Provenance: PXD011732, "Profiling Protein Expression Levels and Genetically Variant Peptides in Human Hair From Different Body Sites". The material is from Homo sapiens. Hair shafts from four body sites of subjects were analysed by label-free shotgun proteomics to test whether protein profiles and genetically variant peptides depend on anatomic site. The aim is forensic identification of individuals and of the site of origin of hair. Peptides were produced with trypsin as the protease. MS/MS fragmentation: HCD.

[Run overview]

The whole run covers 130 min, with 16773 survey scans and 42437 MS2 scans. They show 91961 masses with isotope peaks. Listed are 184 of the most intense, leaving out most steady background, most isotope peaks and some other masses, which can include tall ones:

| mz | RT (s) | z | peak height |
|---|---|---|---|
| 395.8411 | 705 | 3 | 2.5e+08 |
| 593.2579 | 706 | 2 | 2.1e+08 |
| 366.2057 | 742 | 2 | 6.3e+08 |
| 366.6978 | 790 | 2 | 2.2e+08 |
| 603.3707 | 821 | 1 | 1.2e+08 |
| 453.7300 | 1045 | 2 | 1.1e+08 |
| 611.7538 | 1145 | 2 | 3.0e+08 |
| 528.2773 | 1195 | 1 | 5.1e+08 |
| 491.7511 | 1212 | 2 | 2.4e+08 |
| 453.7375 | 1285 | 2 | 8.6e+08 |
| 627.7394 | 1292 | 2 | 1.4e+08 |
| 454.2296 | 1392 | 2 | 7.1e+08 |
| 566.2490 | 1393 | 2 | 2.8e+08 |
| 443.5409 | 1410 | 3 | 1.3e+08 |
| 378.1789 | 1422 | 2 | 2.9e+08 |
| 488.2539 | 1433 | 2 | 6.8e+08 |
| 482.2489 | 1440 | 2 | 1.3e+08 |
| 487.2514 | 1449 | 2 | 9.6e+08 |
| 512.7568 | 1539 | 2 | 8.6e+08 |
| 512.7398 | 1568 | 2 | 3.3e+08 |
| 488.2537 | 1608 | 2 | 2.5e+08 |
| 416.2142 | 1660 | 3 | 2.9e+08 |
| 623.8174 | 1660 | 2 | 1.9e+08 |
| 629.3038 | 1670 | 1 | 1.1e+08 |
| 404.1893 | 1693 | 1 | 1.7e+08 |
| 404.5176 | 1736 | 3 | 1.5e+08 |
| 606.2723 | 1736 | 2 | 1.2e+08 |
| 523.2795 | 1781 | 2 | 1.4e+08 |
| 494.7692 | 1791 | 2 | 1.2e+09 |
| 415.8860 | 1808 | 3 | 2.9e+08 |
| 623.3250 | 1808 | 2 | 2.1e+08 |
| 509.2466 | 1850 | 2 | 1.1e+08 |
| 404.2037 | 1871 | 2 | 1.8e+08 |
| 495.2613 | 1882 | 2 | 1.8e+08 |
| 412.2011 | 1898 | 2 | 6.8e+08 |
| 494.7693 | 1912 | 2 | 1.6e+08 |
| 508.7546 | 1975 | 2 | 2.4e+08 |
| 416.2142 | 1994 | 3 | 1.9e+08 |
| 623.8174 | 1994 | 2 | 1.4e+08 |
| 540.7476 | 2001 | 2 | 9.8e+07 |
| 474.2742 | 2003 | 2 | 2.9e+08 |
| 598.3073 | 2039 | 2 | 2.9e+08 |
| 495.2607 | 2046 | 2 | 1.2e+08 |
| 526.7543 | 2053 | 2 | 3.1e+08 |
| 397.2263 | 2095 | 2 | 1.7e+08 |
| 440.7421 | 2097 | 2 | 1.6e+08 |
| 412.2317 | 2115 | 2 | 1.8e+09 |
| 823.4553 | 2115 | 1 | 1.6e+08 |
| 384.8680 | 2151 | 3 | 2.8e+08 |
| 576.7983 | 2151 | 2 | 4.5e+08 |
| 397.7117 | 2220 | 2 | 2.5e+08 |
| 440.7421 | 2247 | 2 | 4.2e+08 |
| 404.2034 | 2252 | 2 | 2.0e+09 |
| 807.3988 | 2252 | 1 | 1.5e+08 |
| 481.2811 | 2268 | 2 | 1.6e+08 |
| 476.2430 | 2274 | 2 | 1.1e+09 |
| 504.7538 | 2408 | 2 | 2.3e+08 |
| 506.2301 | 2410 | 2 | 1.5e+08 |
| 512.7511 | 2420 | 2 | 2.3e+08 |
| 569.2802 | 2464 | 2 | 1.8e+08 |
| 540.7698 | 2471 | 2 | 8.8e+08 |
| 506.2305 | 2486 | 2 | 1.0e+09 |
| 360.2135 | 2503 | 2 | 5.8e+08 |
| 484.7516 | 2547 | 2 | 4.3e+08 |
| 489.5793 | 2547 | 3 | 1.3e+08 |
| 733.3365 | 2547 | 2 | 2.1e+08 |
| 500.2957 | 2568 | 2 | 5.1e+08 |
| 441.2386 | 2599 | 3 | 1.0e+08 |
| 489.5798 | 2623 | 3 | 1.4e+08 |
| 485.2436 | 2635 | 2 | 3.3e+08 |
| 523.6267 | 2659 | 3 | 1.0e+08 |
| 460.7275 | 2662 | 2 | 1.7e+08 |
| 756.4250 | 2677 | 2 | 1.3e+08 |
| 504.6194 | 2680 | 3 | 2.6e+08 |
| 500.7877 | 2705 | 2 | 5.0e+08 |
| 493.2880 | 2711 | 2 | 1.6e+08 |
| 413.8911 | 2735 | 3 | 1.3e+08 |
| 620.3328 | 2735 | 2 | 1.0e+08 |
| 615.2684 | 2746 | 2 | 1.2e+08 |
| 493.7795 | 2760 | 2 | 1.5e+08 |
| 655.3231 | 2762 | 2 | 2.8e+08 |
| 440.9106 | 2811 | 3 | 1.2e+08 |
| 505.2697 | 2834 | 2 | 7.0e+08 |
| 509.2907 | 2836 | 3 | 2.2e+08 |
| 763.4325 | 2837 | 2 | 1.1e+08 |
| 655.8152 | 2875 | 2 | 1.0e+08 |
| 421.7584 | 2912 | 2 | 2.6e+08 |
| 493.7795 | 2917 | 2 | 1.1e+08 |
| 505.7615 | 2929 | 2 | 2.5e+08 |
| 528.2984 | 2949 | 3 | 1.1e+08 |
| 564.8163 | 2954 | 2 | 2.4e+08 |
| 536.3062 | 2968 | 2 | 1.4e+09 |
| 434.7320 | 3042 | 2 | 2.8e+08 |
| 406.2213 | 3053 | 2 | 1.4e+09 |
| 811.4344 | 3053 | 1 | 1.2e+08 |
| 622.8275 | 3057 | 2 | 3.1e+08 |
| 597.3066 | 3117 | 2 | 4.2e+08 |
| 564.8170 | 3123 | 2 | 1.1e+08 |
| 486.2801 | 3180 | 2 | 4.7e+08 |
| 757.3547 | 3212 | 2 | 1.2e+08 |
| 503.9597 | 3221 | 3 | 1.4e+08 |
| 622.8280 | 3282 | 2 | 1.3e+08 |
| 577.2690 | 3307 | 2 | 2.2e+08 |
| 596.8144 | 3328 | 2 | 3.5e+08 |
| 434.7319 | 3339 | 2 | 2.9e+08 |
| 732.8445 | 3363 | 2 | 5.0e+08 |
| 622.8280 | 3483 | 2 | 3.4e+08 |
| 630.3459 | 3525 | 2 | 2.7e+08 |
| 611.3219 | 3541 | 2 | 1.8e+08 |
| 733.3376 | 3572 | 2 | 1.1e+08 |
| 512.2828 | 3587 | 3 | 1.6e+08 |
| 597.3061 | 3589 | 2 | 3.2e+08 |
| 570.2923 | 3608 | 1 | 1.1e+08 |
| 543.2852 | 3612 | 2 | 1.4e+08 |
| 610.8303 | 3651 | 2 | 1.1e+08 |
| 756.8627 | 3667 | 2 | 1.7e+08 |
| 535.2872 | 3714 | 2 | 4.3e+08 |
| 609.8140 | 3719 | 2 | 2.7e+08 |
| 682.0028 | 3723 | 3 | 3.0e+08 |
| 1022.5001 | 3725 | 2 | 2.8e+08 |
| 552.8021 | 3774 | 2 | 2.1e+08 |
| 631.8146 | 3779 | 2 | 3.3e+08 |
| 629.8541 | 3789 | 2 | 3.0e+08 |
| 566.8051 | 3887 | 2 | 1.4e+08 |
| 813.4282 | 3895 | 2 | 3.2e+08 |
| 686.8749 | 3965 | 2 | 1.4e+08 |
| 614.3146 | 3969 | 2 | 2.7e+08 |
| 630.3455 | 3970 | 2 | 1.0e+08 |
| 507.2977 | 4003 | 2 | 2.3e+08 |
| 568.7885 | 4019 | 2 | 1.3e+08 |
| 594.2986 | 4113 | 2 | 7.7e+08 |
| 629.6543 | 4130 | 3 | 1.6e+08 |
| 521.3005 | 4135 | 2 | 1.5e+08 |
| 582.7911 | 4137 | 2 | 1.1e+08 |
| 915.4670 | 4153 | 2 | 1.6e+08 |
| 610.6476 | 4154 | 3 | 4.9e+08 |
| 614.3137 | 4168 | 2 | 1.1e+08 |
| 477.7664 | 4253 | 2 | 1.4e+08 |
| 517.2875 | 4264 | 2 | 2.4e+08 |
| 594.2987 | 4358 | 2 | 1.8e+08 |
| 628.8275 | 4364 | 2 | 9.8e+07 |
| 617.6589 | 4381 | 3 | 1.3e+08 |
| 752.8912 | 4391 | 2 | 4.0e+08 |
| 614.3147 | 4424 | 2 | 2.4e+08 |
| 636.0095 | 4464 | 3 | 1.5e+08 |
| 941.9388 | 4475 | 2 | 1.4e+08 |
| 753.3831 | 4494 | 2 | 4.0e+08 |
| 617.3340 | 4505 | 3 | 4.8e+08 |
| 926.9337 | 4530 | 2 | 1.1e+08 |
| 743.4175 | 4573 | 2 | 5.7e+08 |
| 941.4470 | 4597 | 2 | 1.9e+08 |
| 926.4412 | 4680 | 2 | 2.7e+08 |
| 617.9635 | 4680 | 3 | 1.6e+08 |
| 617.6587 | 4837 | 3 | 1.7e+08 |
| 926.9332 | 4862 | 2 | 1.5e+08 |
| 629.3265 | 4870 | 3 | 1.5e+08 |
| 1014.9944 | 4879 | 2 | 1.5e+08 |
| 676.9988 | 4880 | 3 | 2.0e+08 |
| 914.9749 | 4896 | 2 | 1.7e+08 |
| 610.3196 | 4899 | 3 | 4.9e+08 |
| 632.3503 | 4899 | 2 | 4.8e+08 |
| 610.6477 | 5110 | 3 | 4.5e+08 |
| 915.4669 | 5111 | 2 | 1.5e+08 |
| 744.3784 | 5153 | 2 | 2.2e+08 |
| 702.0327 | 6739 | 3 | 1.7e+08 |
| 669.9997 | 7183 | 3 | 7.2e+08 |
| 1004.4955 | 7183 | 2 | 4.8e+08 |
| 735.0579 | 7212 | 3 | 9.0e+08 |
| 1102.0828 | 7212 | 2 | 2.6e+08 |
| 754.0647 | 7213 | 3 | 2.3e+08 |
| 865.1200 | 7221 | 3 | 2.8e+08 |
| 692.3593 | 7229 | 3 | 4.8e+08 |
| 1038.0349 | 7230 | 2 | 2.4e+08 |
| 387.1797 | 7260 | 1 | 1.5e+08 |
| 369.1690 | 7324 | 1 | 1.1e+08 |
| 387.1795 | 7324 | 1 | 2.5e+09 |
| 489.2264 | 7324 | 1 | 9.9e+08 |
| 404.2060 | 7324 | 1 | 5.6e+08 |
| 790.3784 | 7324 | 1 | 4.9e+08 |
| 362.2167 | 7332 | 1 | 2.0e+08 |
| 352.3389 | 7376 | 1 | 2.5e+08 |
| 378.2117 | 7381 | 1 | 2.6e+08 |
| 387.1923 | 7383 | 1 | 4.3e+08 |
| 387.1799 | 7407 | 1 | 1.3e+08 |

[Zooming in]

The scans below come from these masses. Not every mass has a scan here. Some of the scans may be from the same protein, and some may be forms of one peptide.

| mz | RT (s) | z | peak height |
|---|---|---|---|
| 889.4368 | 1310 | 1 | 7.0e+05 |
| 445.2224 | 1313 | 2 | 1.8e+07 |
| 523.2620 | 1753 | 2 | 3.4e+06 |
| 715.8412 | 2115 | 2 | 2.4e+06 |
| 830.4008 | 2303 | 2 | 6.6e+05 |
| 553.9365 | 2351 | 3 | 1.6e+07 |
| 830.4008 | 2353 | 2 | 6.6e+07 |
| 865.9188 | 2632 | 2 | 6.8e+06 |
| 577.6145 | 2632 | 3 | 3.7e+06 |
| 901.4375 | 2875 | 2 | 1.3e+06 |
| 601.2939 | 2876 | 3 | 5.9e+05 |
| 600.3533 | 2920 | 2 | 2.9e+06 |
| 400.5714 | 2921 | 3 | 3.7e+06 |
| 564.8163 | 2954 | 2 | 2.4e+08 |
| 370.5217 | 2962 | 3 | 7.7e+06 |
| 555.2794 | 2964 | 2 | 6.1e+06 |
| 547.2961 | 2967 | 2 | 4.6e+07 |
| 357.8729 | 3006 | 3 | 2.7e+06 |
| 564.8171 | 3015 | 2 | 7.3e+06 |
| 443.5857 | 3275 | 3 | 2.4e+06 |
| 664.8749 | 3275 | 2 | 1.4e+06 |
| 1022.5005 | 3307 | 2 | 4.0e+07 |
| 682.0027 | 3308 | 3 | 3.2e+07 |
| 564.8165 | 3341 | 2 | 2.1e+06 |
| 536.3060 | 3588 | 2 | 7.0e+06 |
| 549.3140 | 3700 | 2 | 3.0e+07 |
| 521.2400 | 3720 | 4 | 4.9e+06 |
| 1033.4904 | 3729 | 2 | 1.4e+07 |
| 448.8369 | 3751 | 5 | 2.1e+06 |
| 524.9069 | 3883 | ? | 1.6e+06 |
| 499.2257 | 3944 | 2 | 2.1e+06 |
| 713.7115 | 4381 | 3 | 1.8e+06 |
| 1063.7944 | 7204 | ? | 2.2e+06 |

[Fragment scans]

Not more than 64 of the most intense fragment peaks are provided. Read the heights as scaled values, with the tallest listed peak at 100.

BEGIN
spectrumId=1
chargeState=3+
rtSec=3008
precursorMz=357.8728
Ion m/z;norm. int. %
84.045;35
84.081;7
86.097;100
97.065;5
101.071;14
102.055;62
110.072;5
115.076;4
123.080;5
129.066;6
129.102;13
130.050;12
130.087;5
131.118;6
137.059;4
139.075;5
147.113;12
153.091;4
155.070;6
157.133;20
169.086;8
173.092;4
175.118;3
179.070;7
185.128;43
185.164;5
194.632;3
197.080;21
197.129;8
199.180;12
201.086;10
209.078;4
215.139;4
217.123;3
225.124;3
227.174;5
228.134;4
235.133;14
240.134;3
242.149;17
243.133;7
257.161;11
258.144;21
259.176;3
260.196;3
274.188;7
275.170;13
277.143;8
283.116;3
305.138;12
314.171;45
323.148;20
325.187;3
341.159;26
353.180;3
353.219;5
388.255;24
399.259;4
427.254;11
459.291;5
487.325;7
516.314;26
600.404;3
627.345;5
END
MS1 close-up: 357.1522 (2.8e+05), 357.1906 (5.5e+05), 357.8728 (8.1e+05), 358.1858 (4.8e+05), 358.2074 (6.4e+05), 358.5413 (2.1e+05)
Explained peaks: 147.11 y1, 275.17 y2, 388.26 y3, 194.63 y3^2+, 459.29 y4, 516.31 y5, 185.13 b2, 314.17 b3, 427.25 b4, 129.10 y1-18, 130.09 y1-17, 257.16 y2-18, 258.14 y2-17, 627.35 y6-18, 157.13 a2, 399.26 a4, 129.07 int GA, 173.09 int AE-28, 201.09 int AE, 215.14 int EL-28, 225.12 int EL-18, 242.15 int LQ, 243.13 int EL, 84.05 imm E-18, 84.08 imm K-17, 86.10 imm L/I, 101.07 imm Q, 102.06 imm E
Possible sequences: {"LAELEGALQK": "firm"}

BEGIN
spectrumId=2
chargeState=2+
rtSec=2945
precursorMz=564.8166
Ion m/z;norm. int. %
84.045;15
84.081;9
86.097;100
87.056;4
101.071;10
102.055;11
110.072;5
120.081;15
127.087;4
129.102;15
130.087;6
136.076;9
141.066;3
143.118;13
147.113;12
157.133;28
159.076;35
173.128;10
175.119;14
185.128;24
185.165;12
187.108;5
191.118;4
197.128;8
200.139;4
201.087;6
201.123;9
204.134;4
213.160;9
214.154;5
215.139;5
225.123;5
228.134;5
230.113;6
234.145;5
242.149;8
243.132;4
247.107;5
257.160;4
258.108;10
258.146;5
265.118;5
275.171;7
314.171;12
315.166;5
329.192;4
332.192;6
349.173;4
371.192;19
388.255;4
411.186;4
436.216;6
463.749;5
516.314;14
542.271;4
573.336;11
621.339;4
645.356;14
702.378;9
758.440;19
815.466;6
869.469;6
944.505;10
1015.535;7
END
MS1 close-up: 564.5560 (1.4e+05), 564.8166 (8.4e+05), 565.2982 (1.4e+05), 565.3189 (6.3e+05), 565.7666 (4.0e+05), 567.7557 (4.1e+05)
Relative to scan 1, this peptide measures about 57.02 Da heavier. Shared peaks include scan 1's b2, y1, y2, y3 and y5. Shifted by that mass: scan 1's b3 to 371.19.
Explained peaks: 147.11 y1, 275.17 y2, 388.26 y3, 516.31 y5, 645.36 y6, 758.44 y7, 944.51 y8, 1015.54 y9, 185.13 b2, 371.19 b3, 129.10 y1-18, 130.09 y1-17, 257.16 y2-18, 258.15 y2-17, 463.75 y8-18^2+, 157.13 a2, 214.15 int LQ-28, 215.14 int LE-28, 225.12 int LE-18, 230.11 int AE[+57.0215]-28, 242.15 int LQ, 243.13 int LE, 258.11 int AE[+57.0215], 84.05 imm E-18, 84.08 imm K-17, 86.10 imm L/I, 101.07 imm Q, 102.06 imm E
Possible sequences: {"LAE[+57.0215]LEGALQK": "fair"}

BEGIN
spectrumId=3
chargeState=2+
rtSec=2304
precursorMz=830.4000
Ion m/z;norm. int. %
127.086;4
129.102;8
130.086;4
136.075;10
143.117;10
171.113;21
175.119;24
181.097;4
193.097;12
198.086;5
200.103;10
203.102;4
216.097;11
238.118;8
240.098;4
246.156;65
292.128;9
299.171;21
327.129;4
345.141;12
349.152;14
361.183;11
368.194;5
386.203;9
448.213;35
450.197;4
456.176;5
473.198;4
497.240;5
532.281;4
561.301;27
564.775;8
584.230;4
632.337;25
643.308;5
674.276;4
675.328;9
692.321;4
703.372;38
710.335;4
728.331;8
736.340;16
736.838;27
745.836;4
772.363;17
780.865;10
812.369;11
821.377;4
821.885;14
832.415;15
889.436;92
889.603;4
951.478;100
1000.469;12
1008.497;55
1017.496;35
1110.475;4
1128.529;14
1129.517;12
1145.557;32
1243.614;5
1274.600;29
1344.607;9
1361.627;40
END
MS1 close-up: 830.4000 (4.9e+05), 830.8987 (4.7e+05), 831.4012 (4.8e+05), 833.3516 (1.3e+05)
Explained peaks: 175.12 y1, 246.16 y2, 361.18 y3, 448.21 y4, 561.30 y5, 632.34 y6, 703.37 y7, 832.42 y8, 889.44 y9, 1017.50 y10, 1145.56 y11, 1274.60 y12, 1361.63 y13, 780.87 y15^2+, 171.11 b2, 299.17 b3, 386.20 b4, 643.31 b6, 1000.47 y10-17, 1128.53 y11-17, 1344.61 y13-17, 736.34 y14-18^2+, 736.84 y14-17^2+, 368.19 b4-18, 497.24 b5-18, 143.12 a2, 821.89 parent-17^2+, 198.09 int QS-18, 200.10 int AQ, 216.10 int QS, 327.13 int QSE-18, 345.14 int QSE, 473.20 int QSEQ
Possible sequences: {"VAQSEQQGEAALSDAR": "firm"}

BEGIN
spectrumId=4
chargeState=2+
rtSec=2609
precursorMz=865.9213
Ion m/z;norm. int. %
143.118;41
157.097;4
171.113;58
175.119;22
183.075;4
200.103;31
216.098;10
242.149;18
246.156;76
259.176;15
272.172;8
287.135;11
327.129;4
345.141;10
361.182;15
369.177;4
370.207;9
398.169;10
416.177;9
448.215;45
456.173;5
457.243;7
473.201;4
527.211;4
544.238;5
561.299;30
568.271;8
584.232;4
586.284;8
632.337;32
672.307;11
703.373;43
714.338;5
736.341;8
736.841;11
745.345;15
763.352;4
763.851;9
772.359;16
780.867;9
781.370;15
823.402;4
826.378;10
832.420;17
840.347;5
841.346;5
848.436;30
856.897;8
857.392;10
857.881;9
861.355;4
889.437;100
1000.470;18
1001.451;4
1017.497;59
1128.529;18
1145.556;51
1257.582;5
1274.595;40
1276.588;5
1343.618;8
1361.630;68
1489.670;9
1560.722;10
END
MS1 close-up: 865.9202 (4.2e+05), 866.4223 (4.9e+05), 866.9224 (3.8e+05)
Relative to scan 3, this peptide measures about 71.04 Da heavier. Shared peaks include that scan's y7, y8, y9, y10, y11, y12, y13 and y15^2+. Moved by the same mass: scan 3's b2 to 242.15 (b3 here), b3 to 370.21 (b4 here), b4 to 457.24 (b5 here), b6 to 714.34 (b7 here).
Explained peaks: 175.12 y1, 246.16 y2, 361.18 y3, 448.22 y4, 561.30 y5, 632.34 y6, 703.37 y7, 832.42 y8, 889.44 y9, 1017.50 y10, 1145.56 y11, 1274.60 y12, 1361.63 y13, 745.35 y14^2+, 1560.72 y15, 780.87 y15^2+, 171.11 b2, 242.15 b3, 370.21 b4, 457.24 b5, 586.28 b6, 714.34 b7, 1000.47 y10-17, 1128.53 y11-17, 1257.58 y12-17, 1343.62 y13-18, 672.31 y13-18^2+, 736.34 y14-18^2+, 736.84 y14-17^2+, 772.36 y15-17^2+, 568.27 b6-18, 143.12 a2, 200.10 int AQ, 216.10 int QS, 287.14 int AQS, 327.13 int QSE-18, 345.14 int QSE, 416.18 int AQSE, 473.20 int QSEQ, 781.37 y15^2+ M+1
Possible sequences: {"AVAQSEQQGEAALSDAR": "firm"}

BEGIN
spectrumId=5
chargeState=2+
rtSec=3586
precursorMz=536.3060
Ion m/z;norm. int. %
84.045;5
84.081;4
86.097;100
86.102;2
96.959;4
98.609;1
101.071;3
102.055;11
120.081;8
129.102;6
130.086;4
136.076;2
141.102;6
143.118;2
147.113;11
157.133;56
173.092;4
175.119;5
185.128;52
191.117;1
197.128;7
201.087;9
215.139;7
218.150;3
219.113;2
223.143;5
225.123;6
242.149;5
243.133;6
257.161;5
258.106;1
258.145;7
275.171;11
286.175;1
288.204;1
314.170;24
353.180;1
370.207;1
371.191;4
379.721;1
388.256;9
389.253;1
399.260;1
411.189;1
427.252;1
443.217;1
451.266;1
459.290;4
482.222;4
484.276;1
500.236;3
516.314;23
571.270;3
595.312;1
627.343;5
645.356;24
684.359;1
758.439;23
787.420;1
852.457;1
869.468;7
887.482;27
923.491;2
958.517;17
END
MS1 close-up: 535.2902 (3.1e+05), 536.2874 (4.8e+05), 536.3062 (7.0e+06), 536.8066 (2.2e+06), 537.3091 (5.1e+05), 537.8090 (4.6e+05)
The same neutral mass as scan 1, at another charge, but 10 min later. Shared peaks include scan 1's b2, b3, b4, y1, y2, y3, y4 and y5.
Explained peaks: 147.11 y1, 275.17 y2, 388.26 y3, 459.29 y4, 516.31 y5, 645.36 y6, 758.44 y7, 379.72 y7^2+, 887.48 y8, 958.52 y9, 185.13 b2, 314.17 b3, 427.25 b4, 684.36 b7, 129.10 y1-18, 130.09 y1-17, 257.16 y2-18, 258.15 y2-17, 627.34 y6-18, 869.47 y8-18, 595.31 b6-18, 157.13 a2, 286.18 a3, 399.26 a4, 173.09 int AE-28, 201.09 int AE, 215.14 int EL-28, 225.12 int EL-18, 242.15 int LQ, 243.13 int EL, 258.11 int EGA, 370.21 int GALQ, 371.19 int LEGA, 84.05 imm E-18, 84.08 imm K-17, 86.10 imm L/I, 101.07 imm Q, 102.06 imm E
Possible sequences: {"LAELEGALQK": "firm"}

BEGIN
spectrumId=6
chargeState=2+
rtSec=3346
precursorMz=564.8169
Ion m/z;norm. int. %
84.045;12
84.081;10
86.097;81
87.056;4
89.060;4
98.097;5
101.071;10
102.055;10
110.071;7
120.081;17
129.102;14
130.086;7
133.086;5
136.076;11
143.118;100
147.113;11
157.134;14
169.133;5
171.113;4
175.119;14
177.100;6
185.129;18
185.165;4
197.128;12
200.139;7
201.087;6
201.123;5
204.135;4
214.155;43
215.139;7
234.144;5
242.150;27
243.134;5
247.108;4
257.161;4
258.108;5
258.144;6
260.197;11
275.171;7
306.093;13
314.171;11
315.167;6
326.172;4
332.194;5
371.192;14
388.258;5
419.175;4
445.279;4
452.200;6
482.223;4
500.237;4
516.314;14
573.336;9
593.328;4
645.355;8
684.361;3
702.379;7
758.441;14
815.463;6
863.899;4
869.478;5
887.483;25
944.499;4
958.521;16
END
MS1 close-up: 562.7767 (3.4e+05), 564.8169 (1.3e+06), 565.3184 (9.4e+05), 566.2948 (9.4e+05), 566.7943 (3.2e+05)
Relative to scan 5, this peptide measures about 57.02 Da heavier. Shared peaks include scan 5's y1, y2, y3, y5, y6, y7, y8 and y9. Shifted by that mass: scan 5's b2 to 242.15, b3 to 371.19.
Explained peaks: 147.11 y1, 275.17 y2, 388.26 y3, 516.31 y5, 645.36 y6, 758.44 y7, 887.48 y8, 958.52 y9, 171.11 b1, 242.15 b2, 371.19 b3, 129.10 y1-18, 130.09 y1-17, 257.16 y2-18, 258.14 y2-17, 869.48 y8-18, 143.12 a1, 214.16 a2, 157.13 int AL-28, 185.13 int AL, 201.09 int AE, 215.14 int EL-28, 243.13 int EL, 258.11 int EGA, 314.17 int AEL, 84.05 imm E-18, 84.08 imm K-17, 86.10 imm L/I, 101.07 imm Q, 102.06 imm E
Possible sequences: {"[+57.0215]-LAELEGALQK": "fair"}

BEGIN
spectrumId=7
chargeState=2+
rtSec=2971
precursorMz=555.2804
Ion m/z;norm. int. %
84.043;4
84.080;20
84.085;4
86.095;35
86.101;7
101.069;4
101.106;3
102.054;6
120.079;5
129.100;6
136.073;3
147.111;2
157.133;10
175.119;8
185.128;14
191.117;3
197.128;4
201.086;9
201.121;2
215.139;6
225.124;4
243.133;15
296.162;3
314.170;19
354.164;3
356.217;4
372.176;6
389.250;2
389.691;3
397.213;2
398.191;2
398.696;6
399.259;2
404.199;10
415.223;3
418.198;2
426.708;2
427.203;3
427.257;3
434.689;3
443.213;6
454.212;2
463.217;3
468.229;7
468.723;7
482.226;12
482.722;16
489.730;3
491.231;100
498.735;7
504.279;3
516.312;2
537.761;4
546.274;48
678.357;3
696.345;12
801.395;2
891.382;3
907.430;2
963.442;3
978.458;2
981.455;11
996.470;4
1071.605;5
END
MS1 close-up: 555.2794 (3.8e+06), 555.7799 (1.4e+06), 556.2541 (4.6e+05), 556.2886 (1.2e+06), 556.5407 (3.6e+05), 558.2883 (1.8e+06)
Relative to scan 5, the neutral mass is about 37.95 Da heavier. The peaks in common include that scan's b2, b3, b4, y1 and y5. Shifted by that mass, divided by the ion's charge: scan 5's y7^2+ to 398.70, y9 to 996.47.
Explained peaks: 147.11 y1, 516.31 y5, 398.70 y7^2+, 463.22 y8^2+, 996.47 y9, 498.74 y9^2+, 185.13 b2, 314.17 b3, 427.26 b4, 963.44 b9, 129.10 y1-18, 389.69 y7-18^2+, 454.21 y8-18^2+, 978.46 y9-18, 489.73 y9-18^2+, 296.16 b3-18, 157.13 a2, 399.26 a4, 546.27 parent-18^2+, 84.04 imm E-18, 84.08 imm K-17, 86.10 imm L/I, 101.07 imm Q, 101.11 imm K, 102.05 imm E
Possible sequences: {"LAELEGALQK and a calcium ion in place of two protons (+37.947 Da), position not fixed by the fragments": "good"}

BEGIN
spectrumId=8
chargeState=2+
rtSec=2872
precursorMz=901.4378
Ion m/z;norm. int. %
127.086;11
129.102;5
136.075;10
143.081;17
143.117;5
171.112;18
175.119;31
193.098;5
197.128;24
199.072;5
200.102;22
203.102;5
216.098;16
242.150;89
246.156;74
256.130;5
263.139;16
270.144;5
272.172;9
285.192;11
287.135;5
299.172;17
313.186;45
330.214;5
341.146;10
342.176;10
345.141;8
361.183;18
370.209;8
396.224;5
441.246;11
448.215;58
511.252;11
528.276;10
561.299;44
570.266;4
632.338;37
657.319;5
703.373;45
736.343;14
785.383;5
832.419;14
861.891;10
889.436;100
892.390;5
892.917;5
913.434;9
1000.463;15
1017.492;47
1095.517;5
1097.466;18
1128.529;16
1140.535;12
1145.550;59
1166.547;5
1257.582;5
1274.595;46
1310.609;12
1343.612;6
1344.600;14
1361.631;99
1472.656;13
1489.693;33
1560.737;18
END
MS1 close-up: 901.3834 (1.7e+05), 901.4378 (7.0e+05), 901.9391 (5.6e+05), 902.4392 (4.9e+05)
Compared with scan 4, this peptide measures about 71.03 Da heavier. Recurring here: that scan's y7, y8, y9, y10, y11, y12, y13 and y15. Shifted by that mass: that scan's b2 to 242.15 (b3 here), b3 to 313.19 (b4 here), b4 to 441.25 (b5 here), b5 to 528.28 (b6 here), b6 to 657.32 (b7 here).
Explained peaks: 175.12 y1, 246.16 y2, 361.18 y3, 448.22 y4, 561.30 y5, 632.34 y6, 703.37 y7, 832.42 y8, 889.44 y9, 1017.49 y10, 1145.55 y11, 1274.60 y12, 1361.63 y13, 1489.69 y14, 1560.74 y15, 143.08 b2, 242.15 b3, 313.19 b4, 441.25 b5, 528.28 b6, 657.32 b7, 785.38 b8, 913.43 b9, 1000.46 y10-17, 1128.53 y11-17, 1343.61 y13-18, 1344.60 y13-17, 1472.66 y14-17, 736.34 y14-18^2+, 511.25 b6-17, 285.19 a4, 892.92 parent-17^2+, 143.12 int AV-28, 171.11 int AV, 200.10 int AQ, 216.10 int QS, 287.14 int AQS, 299.17 int VAQ, 345.14 int QSE, 370.21 int AVAQ
Possible sequences: {"AAVAQSEQQGEAALSDAR": "firm"}

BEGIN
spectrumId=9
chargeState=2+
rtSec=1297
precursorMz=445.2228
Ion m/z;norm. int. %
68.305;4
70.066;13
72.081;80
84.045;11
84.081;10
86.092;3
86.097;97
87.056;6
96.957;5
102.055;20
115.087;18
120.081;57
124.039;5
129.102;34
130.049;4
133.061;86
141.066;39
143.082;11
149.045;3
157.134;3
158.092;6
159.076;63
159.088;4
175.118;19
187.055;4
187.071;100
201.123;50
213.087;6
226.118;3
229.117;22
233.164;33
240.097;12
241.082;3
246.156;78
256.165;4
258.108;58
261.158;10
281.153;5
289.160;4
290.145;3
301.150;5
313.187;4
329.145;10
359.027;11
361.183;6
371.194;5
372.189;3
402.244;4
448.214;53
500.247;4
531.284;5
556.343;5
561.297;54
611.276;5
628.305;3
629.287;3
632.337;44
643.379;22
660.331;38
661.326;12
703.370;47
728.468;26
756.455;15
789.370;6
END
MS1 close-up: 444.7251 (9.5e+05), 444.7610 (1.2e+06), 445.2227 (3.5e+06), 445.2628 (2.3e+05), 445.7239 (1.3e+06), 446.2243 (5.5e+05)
Compared with scan 3, the neutral mass is about 770.35 Da lighter. Shared peaks include scan 3's y1, y2, y3, y4, y5, y6 and y7.
Explained peaks: 175.12 y1, 246.16 y2, 361.18 y3, 448.21 y4, 561.30 y5, 281.15 y5^2+, 632.34 y6, 703.37 y7, 187.07 b2, 258.11 b3, 329.15 b4, 158.09 y1-17, 240.10 b3-18, 159.08 a2, 301.15 a4, 115.09 int AA-28, 143.08 int AA, 201.12 int LS, 256.17 int AAL, 84.05 imm E-18, 86.10 imm L/I, 102.06 imm E
Possible sequences: {"GEAALSDAR": "firm"}

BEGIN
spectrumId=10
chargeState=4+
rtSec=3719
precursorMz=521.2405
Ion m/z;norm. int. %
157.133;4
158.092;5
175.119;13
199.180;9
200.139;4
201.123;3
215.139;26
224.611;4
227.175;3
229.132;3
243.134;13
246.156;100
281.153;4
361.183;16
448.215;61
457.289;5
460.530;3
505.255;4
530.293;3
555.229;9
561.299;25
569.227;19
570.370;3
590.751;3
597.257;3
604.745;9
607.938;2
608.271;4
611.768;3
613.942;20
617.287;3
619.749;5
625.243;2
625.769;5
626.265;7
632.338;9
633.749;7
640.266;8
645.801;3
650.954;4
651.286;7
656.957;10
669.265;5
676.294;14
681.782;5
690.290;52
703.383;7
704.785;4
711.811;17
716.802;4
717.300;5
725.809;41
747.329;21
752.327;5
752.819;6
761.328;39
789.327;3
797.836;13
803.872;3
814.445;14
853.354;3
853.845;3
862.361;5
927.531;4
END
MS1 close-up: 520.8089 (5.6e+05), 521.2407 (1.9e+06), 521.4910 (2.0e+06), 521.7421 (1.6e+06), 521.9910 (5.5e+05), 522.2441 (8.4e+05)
Explained peaks: 175.12 y1, 246.16 y2, 361.18 y3, 448.22 y4, 224.61 y4^2+, 561.30 y5, 281.15 y5^2+, 632.34 y6, 243.13 b2, 158.09 y1-17, 229.13 y2-17, 215.14 a2
Possible sequences: {"LEAAVAQSEQQGEAALSDAR, carrying a calcium ion in place of two protons (+37.947 Da) at an undetermined site": "tentative"}

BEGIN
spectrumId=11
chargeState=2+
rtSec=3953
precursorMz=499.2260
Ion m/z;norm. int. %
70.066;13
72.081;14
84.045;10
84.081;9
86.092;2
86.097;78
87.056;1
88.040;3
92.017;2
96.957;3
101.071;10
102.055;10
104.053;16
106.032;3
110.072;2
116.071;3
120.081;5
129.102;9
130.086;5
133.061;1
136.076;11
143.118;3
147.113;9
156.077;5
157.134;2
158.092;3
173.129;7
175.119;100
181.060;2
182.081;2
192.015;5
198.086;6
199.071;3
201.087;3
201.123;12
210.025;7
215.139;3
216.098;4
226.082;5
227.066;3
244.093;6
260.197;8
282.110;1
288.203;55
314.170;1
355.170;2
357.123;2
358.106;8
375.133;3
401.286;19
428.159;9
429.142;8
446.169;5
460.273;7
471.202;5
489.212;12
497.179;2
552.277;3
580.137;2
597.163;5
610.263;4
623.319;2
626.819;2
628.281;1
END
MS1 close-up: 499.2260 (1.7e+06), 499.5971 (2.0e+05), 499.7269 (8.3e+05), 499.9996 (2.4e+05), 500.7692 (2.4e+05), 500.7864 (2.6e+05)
Explained peaks: 175.12 y1, 288.20 y2, 401.29 y3, 552.28 y4, 623.32 y5, 244.09 b2, 375.13 b3, 446.17 b4, 597.16 b5, 158.09 y1-17, 226.08 b2-18, 227.07 b2-17, 357.12 b3-18, 358.11 b3-17, 428.16 b4-18, 429.14 b4-17, 580.14 b5-17, 101.07 a1, 216.10 a2, 84.05 imm Q-17, 86.10 imm L/I, 88.04 imm D, 104.05 imm M
Possible sequences: {"QDMAC[+47.9847]LIR": "good"}

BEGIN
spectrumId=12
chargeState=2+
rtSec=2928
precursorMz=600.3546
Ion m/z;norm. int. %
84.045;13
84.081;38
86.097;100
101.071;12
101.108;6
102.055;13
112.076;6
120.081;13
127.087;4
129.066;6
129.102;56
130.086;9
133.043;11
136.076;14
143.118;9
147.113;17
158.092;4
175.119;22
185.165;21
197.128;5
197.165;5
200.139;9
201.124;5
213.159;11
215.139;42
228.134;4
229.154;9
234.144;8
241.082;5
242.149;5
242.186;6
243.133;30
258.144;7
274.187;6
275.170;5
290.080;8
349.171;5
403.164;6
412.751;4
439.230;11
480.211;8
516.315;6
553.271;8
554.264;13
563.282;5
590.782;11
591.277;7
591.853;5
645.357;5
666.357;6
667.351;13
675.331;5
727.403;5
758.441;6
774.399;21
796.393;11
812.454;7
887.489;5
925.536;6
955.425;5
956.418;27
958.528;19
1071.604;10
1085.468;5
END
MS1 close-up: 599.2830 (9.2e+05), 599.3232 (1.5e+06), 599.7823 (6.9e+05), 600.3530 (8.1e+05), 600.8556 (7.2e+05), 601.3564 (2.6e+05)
Compared with scan 5, the neutral mass is about 128.10 Da heavier. Shared peaks include scan 5's y1, y2, y5, y6, y7, y8 and y9. Moved by the same mass: that scan's b7 to 812.45 (b8 here).
Explained peaks: 147.11 y1, 275.17 y2, 516.32 y5, 645.36 y6, 758.44 y7, 887.49 y8, 958.53 y9, 1071.60 y10, 242.19 b2, 812.45 b8, 925.54 b9, 129.10 y1-18, 130.09 y1-17, 258.14 y2-17, 101.11 a1, 242.15 int GAL, 84.05 imm E-18, 84.08 imm K-17, 86.10 imm L/I, 101.07 imm Q, 102.06 imm E
Possible sequences: {"KLAELEGALQK": "firm"}

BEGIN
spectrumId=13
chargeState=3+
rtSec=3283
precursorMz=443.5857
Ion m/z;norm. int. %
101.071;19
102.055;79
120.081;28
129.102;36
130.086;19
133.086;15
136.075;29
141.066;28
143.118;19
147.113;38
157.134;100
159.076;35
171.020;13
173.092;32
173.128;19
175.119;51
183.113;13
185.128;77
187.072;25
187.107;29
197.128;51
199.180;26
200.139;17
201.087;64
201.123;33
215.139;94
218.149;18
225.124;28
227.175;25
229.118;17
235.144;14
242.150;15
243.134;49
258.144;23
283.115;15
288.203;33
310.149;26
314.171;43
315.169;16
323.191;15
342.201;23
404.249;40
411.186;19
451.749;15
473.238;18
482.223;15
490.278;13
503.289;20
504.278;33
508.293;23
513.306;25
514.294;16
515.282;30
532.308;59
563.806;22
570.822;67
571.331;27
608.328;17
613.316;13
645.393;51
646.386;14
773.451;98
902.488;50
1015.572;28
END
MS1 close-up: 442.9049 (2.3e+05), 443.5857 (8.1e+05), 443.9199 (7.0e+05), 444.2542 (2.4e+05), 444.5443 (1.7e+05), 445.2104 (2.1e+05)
Compared with scan 5, this peptide measures about 257.14 Da heavier. Recurring here: that scan's b2, b3 and y1. Shifted by that mass: scan 5's y2 to 532.31 (y4 here), y3 to 645.39 (y5 here), y5 to 773.45 (y7 here), y6 to 902.49 (y8 here), y7 to 1015.57 (y9 here).
Explained peaks: 147.11 y1, 218.15 y2, 404.25 y3, 532.31 y4, 645.39 y5, 773.45 y7, 902.49 y8, 451.75 y8^2+, 1015.57 y9, 508.29 y9^2+, 608.33 y11^2+, 185.13 b2, 314.17 b3, 613.32 b6, 129.10 y1-18, 130.09 y1-17, 200.14 y2-18, 201.12 y2-17, 514.29 y4-18, 515.28 y4-17, 258.14 y4-17^2+, 563.81 y10-18^2+, 157.13 a2, 242.15 int GAL, 101.07 imm Q, 102.06 imm E
Possible sequences: {"LAELEGALQK[+58.0055]AK": "fair"}

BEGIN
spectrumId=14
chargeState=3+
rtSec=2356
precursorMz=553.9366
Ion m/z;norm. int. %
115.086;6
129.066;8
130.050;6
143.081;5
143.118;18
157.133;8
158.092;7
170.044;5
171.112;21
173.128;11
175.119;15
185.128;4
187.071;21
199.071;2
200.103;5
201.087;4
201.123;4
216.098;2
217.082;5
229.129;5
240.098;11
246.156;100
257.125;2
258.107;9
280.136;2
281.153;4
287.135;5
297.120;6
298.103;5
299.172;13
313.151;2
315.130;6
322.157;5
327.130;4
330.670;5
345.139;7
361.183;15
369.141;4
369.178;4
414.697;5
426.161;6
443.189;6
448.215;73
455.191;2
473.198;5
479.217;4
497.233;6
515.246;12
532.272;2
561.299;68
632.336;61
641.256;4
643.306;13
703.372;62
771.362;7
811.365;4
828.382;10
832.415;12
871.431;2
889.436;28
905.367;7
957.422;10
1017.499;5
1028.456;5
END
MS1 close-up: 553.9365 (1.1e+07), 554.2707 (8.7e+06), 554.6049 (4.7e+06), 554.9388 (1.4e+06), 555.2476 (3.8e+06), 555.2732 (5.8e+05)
Same neutral mass as scan 3, in a different charge state. Recurring here: that scan's y3, y4, y5, y6, y7, y8, y9 and y10.
Explained peaks: 175.12 y1, 246.16 y2, 361.18 y3, 448.22 y4, 561.30 y5, 281.15 y5^2+, 632.34 y6, 703.37 y7, 832.42 y8, 889.44 y9, 1017.50 y10, 171.11 b2, 299.17 b3, 515.25 b5, 643.31 b6, 771.36 b7, 828.38 b8, 957.42 b9, 1028.46 b10, 158.09 y1-17, 229.13 y2-17, 216.10 y4-17^2+, 871.43 y9-18, 369.18 b4-17, 497.23 b5-18, 811.37 b8-17, 143.12 a2, 115.09 int AA-28, 143.08 int AA, 157.13 int AL-28, 173.13 int LS-28, 185.13 int AL, 187.07 int GE, 199.07 int SE-18, 200.10 int AQ, 201.09 int EA, 201.12 int LS, 217.08 int SE, 240.10 int EQ-18, 257.13 int QQ, 258.11 int EQ, 287.14 int AQS, 297.12 int QGE-18, 315.13 int QGE, 327.13 int QSE-18, 345.14 int QSE, 443.19 int EQQG, 473.20 int QSEQ
Possible sequences: {"VAQSEQQGEAALSDAR": "firm"}

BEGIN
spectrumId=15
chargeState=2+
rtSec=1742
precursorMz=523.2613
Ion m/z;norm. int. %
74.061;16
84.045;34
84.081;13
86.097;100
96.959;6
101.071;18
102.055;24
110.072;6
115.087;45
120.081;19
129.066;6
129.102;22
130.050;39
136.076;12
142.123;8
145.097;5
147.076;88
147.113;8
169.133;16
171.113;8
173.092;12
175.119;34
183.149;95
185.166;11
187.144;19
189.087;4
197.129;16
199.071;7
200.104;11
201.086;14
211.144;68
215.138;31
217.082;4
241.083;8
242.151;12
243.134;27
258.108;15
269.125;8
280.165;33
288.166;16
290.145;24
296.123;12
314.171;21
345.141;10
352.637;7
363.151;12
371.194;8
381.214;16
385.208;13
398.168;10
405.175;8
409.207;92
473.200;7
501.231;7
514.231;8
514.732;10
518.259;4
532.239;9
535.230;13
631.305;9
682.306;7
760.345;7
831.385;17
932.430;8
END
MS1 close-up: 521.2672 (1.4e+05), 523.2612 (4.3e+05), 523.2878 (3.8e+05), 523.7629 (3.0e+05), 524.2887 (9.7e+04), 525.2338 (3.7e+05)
Explained peaks: 147.08 y1, 363.15 y3, 932.43 y9, 243.13 b2, 314.17 b3, 385.21 b4, 129.07 y1-18, 130.05 y1-17, 258.11 y2-18, 345.14 y3-18, 473.20 y4-18, 215.14 a2, 242.15 int AAV, 371.19 int EAAV, 84.05 imm E-18, 86.10 imm L/I, 101.07 imm Q, 102.06 imm E
Possible sequences: {"LEAAVAQSEQ": "firm"}

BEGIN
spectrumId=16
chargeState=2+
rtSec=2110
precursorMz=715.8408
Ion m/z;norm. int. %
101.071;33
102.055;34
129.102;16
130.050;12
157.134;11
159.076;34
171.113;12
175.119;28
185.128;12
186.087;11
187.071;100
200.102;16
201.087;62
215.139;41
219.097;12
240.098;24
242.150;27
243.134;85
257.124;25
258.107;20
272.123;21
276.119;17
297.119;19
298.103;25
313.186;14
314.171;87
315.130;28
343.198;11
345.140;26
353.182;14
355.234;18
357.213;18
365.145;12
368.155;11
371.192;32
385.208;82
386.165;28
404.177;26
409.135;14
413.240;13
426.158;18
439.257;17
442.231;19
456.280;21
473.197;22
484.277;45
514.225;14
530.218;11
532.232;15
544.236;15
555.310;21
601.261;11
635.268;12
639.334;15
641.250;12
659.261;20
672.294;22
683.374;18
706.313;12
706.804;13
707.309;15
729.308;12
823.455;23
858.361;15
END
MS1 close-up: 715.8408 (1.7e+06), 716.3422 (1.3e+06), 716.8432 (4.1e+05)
Against scan 15, this peptide measures about 385.16 Da heavier. Recurring here: that scan's b2, b3 and b4. Shifted by that mass: scan 15's y1 to 532.23 (y5 here).
Explained peaks: 219.10 y2, 276.12 y3, 404.18 y4, 532.23 y5, 243.13 b2, 314.17 b3, 385.21 b4, 484.28 b5, 555.31 b6, 683.37 b7, 201.09 y2-18, 258.11 y3-18, 386.17 y4-18, 514.23 y5-18, 858.36 y8-18, 215.14 a2, 357.21 a4, 456.28 a5, 242.15 int AAV, 272.12 int EAA, 297.12 int QGE-18, 313.19 int AAVA, 315.13 int QGE, 345.14 int QSE, 371.19 int EAAV, 473.20 int QSEQ, 101.07 imm Q, 102.06 imm E
Possible sequences: {"LEAAVAQSEQQGEA": "firm"}

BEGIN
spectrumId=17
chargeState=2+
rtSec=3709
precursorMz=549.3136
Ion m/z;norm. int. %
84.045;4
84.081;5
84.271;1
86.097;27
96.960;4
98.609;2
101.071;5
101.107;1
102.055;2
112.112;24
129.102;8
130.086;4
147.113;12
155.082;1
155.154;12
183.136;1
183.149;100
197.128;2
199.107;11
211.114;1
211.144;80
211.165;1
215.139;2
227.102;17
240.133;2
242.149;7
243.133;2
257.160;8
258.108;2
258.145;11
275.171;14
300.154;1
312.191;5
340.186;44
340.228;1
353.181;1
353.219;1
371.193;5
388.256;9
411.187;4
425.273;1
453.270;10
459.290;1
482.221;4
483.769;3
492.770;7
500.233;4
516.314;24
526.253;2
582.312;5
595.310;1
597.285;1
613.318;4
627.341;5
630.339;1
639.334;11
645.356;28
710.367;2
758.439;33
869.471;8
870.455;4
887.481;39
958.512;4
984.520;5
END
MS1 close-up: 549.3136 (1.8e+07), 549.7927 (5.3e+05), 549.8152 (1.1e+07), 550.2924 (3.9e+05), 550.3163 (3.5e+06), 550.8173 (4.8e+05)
Against scan 5, the neutral mass is about 26.02 Da heavier. Shared peaks include that scan's y2, y3, y4, y5, y6, y7, y8 and y9. Moved by the same mass: scan 5's b2 to 211.14, b3 to 340.19, b4 to 453.27, b7 to 710.37.
Explained peaks: 147.11 y1, 275.17 y2, 388.26 y3, 459.29 y4, 516.31 y5, 645.36 y6, 758.44 y7, 887.48 y8, 958.51 y9, 211.14 b2, 340.19 b3, 453.27 b4, 582.31 b5, 639.33 b6, 710.37 b7, 129.10 y1-18, 130.09 y1-17, 257.16 y2-18, 258.15 y2-17, 627.34 y6-18, 869.47 y8-18, 870.46 y8-17, 112.11 a1, 183.15 a2, 312.19 a3, 425.27 a4, 215.14 int EL-28, 242.15 int LQ, 243.13 int EL, 258.11 int EGA, 300.15 int LEG, 371.19 int LEGA, 84.05 imm E-18, 84.08 imm K-17, 86.10 imm L/I, 101.07 imm Q, 101.11 imm K, 102.06 imm E
Possible sequences: {"[+26.0157]-LAELEGALQK": "fair"}

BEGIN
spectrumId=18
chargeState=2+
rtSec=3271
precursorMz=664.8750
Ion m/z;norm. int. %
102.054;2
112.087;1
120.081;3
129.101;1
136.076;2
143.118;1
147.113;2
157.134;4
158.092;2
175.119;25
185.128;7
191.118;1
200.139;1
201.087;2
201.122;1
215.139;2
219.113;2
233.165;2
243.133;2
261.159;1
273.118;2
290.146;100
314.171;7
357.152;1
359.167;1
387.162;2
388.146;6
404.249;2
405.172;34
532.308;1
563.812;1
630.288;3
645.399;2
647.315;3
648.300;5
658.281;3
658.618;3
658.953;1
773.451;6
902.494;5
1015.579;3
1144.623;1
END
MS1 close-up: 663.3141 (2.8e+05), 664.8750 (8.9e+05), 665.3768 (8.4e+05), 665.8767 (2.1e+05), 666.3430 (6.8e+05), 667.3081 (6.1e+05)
Relative to scan 5, this peptide measures about 257.14 Da heavier. Shared peaks include scan 5's b2, b3 and y1. Shifted by that mass: that scan's y2 to 532.31 (y4 here), y3 to 645.40 (y5 here), y5 to 773.45 (y7 here), y6 to 902.49 (y8 here), y7 to 1015.58 (y9 here).
Explained peaks: 147.11 y1, 404.25 y3, 532.31 y4, 645.40 y5, 773.45 y7, 902.49 y8, 1015.58 y9, 1144.62 y10, 185.13 b2, 314.17 b3, 129.10 y1-18, 200.14 y2-18, 201.12 y2-17, 563.81 y10-18^2+, 157.13 a2, 102.05 imm E
Possible sequences: {"LAELEGALQK[+58.0055]AK": "fair"}

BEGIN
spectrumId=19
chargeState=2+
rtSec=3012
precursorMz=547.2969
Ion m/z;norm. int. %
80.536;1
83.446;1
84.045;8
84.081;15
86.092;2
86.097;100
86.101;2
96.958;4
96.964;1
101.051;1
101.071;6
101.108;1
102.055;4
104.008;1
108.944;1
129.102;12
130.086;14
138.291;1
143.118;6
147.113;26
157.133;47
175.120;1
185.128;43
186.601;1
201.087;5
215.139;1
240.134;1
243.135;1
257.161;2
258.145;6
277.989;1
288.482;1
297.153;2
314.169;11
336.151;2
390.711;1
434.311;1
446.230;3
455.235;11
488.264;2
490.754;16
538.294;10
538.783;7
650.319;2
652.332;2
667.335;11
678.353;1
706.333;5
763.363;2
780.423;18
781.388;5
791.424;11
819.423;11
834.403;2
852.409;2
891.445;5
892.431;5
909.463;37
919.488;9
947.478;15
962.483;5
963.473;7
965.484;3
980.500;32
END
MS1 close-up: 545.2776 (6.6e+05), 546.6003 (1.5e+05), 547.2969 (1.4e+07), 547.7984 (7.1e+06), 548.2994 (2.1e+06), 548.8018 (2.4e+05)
Against scan 5, this peptide measures about 21.98 Da heavier. Recurring here: scan 5's b2, b3 and y1. Moved by the same mass, divided by the ion's charge: that scan's b7 to 706.33, y6 to 667.34, y7 to 780.42, y7^2+ to 390.71, y8 to 909.46.
Explained peaks: 147.11 y1, 667.34 y6, 780.42 y7, 390.71 y7^2+, 909.46 y8, 455.24 y8^2+, 980.50 y9, 490.75 y9^2+, 185.13 b2, 314.17 b3, 706.33 b7, 819.42 b8, 947.48 b9, 129.10 y1-18, 130.09 y1-17, 257.16 y2-18, 258.15 y2-17, 891.45 y8-18, 892.43 y8-17, 446.23 y8-18^2+, 962.48 y9-18, 963.47 y9-17, 157.13 a2, 791.42 a8, 919.49 a9, 538.29 parent-18^2+, 538.78 parent-17^2+, 201.09 int AE, 215.14 int EL-28, 243.14 int EL, 84.05 imm E-18, 84.08 imm K-17, 86.10 imm L/I, 101.07 imm Q, 101.11 imm K, 102.06 imm E
Possible sequences: {"LAELEGALQK with a sodium ion in place of a proton (+21.982 Da) (unlocalised)": "good"}

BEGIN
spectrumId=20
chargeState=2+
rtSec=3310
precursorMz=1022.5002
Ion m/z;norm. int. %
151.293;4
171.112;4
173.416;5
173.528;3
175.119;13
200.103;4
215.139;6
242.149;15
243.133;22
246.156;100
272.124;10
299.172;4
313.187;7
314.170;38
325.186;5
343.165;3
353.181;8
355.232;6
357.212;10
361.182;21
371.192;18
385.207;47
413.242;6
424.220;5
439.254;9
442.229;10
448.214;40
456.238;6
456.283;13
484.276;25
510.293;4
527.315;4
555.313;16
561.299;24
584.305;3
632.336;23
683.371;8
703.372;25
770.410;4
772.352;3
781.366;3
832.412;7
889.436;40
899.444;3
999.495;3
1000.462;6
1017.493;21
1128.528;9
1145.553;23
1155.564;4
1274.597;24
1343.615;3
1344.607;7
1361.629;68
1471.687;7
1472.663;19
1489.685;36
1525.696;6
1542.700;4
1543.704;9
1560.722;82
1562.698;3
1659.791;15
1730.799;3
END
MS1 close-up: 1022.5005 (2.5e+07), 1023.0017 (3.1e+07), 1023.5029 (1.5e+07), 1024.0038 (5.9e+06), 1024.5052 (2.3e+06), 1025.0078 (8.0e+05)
Against scan 8, this peptide measures about 242.12 Da heavier. Recurring here: that scan's y8, y9, y10, y11, y12, y13, y14 and y15. Moved by the same mass: that scan's b2 to 385.21 (b4 here), b3 to 484.28 (b5 here), b4 to 555.31 (b6 here), b5 to 683.37 (b7 here), b6 to 770.41 (b8 here).
Explained peaks: 175.12 y1, 246.16 y2, 361.18 y3, 448.21 y4, 561.30 y5, 632.34 y6, 703.37 y7, 832.41 y8, 889.44 y9, 1017.49 y10, 1145.55 y11, 1274.60 y12, 1361.63 y13, 1489.69 y14, 1560.72 y15, 1659.79 y16, 243.13 b2, 314.17 b3, 385.21 b4, 484.28 b5, 555.31 b6, 683.37 b7, 770.41 b8, 899.44 b9, 1155.56 b11, 1000.46 y10-17, 1128.53 y11-17, 1343.62 y13-18, 1344.61 y13-17, 1471.69 y14-18, 1472.66 y14-17, 1542.70 y15-18, 1543.70 y15-17, 772.35 y15-17^2+, 215.14 a2, 357.21 a4, 456.28 a5, 527.32 a6, 171.11 int AV, 200.10 int AQ, 242.15 int AAV, 272.12 int EAA, 299.17 int VAQ, 313.19 int AAVA, 371.19 int EAAV
Possible sequences: {"LEAAVAQSEQQGEAALSDAR": "firm"}

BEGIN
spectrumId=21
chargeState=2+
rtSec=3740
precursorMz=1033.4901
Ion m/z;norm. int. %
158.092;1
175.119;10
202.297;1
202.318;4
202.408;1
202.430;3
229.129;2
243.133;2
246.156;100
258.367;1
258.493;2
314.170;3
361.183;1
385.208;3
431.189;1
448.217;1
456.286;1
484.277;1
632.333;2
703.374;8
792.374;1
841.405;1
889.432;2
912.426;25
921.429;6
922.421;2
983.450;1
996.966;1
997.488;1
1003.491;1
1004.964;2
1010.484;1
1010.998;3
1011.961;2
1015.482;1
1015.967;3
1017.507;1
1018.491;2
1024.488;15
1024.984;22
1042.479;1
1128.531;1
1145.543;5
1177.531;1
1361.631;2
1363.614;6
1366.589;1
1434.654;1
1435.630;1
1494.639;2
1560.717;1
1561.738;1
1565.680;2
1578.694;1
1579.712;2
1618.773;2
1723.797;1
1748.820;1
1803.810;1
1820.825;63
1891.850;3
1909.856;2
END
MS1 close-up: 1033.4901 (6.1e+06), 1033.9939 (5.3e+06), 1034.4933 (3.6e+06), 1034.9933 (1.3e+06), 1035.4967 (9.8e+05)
Explained peaks: -
Possible sequences: no confident match

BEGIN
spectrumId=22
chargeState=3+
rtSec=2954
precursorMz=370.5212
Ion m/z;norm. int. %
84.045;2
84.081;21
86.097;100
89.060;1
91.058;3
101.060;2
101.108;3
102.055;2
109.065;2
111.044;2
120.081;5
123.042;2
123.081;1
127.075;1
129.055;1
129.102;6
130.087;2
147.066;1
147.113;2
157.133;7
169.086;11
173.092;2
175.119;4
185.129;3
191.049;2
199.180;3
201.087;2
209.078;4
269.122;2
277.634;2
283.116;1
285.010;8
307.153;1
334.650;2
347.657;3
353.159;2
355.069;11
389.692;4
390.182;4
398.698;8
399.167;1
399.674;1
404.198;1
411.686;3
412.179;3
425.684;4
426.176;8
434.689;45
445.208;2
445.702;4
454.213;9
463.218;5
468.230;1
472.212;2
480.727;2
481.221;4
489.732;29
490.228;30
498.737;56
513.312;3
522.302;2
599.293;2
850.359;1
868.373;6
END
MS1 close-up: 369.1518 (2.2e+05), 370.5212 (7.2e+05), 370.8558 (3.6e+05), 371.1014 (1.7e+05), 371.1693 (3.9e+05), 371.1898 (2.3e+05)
Same neutral mass and time as scan 7, whose b2, y7^2+, y8^2+ and y9^2+ are here too. So this is probably the same peptide, although on its own this scan gives no match.
Explained peaks: -
Possible sequences: none found

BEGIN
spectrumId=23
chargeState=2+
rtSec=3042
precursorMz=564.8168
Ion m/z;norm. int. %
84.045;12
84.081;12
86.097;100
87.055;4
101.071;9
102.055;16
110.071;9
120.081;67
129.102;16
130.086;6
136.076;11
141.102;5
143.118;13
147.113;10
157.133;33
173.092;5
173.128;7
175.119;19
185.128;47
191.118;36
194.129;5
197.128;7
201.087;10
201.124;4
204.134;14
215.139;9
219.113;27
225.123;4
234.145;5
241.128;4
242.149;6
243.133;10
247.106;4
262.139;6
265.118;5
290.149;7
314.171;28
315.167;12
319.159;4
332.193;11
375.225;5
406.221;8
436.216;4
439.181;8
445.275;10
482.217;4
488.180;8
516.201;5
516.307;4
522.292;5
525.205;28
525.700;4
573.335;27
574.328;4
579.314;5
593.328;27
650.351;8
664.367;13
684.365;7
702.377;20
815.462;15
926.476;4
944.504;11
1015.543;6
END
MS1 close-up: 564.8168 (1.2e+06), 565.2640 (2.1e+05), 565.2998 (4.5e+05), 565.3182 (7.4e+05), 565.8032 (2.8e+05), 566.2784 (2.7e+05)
Explained peaks: -
Possible sequences: unknown

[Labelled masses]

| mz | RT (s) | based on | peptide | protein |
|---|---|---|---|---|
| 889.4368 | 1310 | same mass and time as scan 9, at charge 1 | GEAALSDAR | KRT86 (or a close relative) |
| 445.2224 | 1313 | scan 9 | GEAALSDAR | KRT86 (or a close relative) |
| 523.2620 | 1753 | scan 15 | LEAAVAQSEQ | KRT86 (or a close relative) |
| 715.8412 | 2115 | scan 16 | LEAAVAQSEQQGEA | KRT86 (or a close relative) |
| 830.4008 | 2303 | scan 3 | VAQSEQQGEAALSDAR | KRT86 (or a close relative) |
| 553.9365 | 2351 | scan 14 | VAQSEQQGEAALSDAR | KRT86 (or a close relative) |
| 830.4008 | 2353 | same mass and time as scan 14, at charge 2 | VAQSEQQGEAALSDAR | KRT86 (or a close relative) |
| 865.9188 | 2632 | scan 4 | AVAQSEQQGEAALSDAR | KRT86 (or a close relative) |
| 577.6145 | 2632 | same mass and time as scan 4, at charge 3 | AVAQSEQQGEAALSDAR | KRT86 (or a close relative) |
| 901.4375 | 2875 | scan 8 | AAVAQSEQQGEAALSDAR | KRT86 (or a close relative) |
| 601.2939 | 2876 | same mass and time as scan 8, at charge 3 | AAVAQSEQQGEAALSDAR | KRT86 (or a close relative) |
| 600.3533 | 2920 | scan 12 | KLAELEGALQK | KRT86 (or a close relative) |
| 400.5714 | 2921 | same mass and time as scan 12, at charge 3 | KLAELEGALQK | KRT86 (or a close relative) |
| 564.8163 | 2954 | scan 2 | LAE[+57.0215]LEGALQK (uncertain) | KRT86 (or a close relative), if the peptide is right |
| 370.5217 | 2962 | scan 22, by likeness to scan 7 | LAELEGALQK with a calcium ion in place of two protons (+37.947 Da) (unlocalised) | KRT86 (or a close relative) |
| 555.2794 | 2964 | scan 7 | LAELEGALQK + a calcium ion in place of two protons (+37.947 Da) (site open) | KRT86 (or a close relative) |
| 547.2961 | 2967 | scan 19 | LAELEGALQK and a sodium ion in place of a proton (+21.982 Da), position not fixed by the fragments | KRT86 (or a close relative) |
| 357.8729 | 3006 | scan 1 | LAELEGALQK | KRT86 (or a close relative) |
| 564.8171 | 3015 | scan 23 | unassigned | - |
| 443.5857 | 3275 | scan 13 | LAELEGALQK[+58.0055]AK (uncertain) | KRT86 (or a close relative), if the peptide is right |
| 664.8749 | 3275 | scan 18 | LAELEGALQK[+58.0055]AK (uncertain) | KRT86 (or a close relative), if the peptide is right |
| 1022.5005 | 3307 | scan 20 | LEAAVAQSEQQGEAALSDAR | KRT86 (or a close relative) |
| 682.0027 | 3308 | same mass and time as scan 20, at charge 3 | LEAAVAQSEQQGEAALSDAR | KRT86 (or a close relative) |
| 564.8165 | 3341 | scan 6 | [+57.0215]-LAELEGALQK (uncertain) | KRT86 (or a close relative), if the peptide is right |
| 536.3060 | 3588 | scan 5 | LAELEGALQK | KRT86 (or a close relative) |
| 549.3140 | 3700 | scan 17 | [+26.0157]-LAELEGALQK (uncertain) | KRT86 (or a close relative), if the peptide is right |
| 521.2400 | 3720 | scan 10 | LEAAVAQSEQQGEAALSDAR and a calcium ion in place of two protons (+37.947 Da), position not fixed by the fragments (only a guess) | KRT86 (or a close relative), if the peptide is right |
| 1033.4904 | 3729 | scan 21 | unassigned | - |
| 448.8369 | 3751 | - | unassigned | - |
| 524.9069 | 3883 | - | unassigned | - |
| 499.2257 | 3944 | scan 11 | QDMAC[+47.9847]LIR | KRT86 (or a close relative) |
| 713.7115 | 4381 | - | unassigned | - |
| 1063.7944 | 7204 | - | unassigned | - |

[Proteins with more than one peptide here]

- Scans 1, 3, 4, 5, 7, 8, 9, 11, 12, 14, 15, 16, 19 and 20: 10 peptides of Keratin, type II cuticular Hb6 (KRT86, O43790). These scans cover residues 346-365, 367-377 and 380-387 of its 486 residues. Each could also come from a close relative. Scans 2, 6, 10, 13, 17 and 18 may belong here too.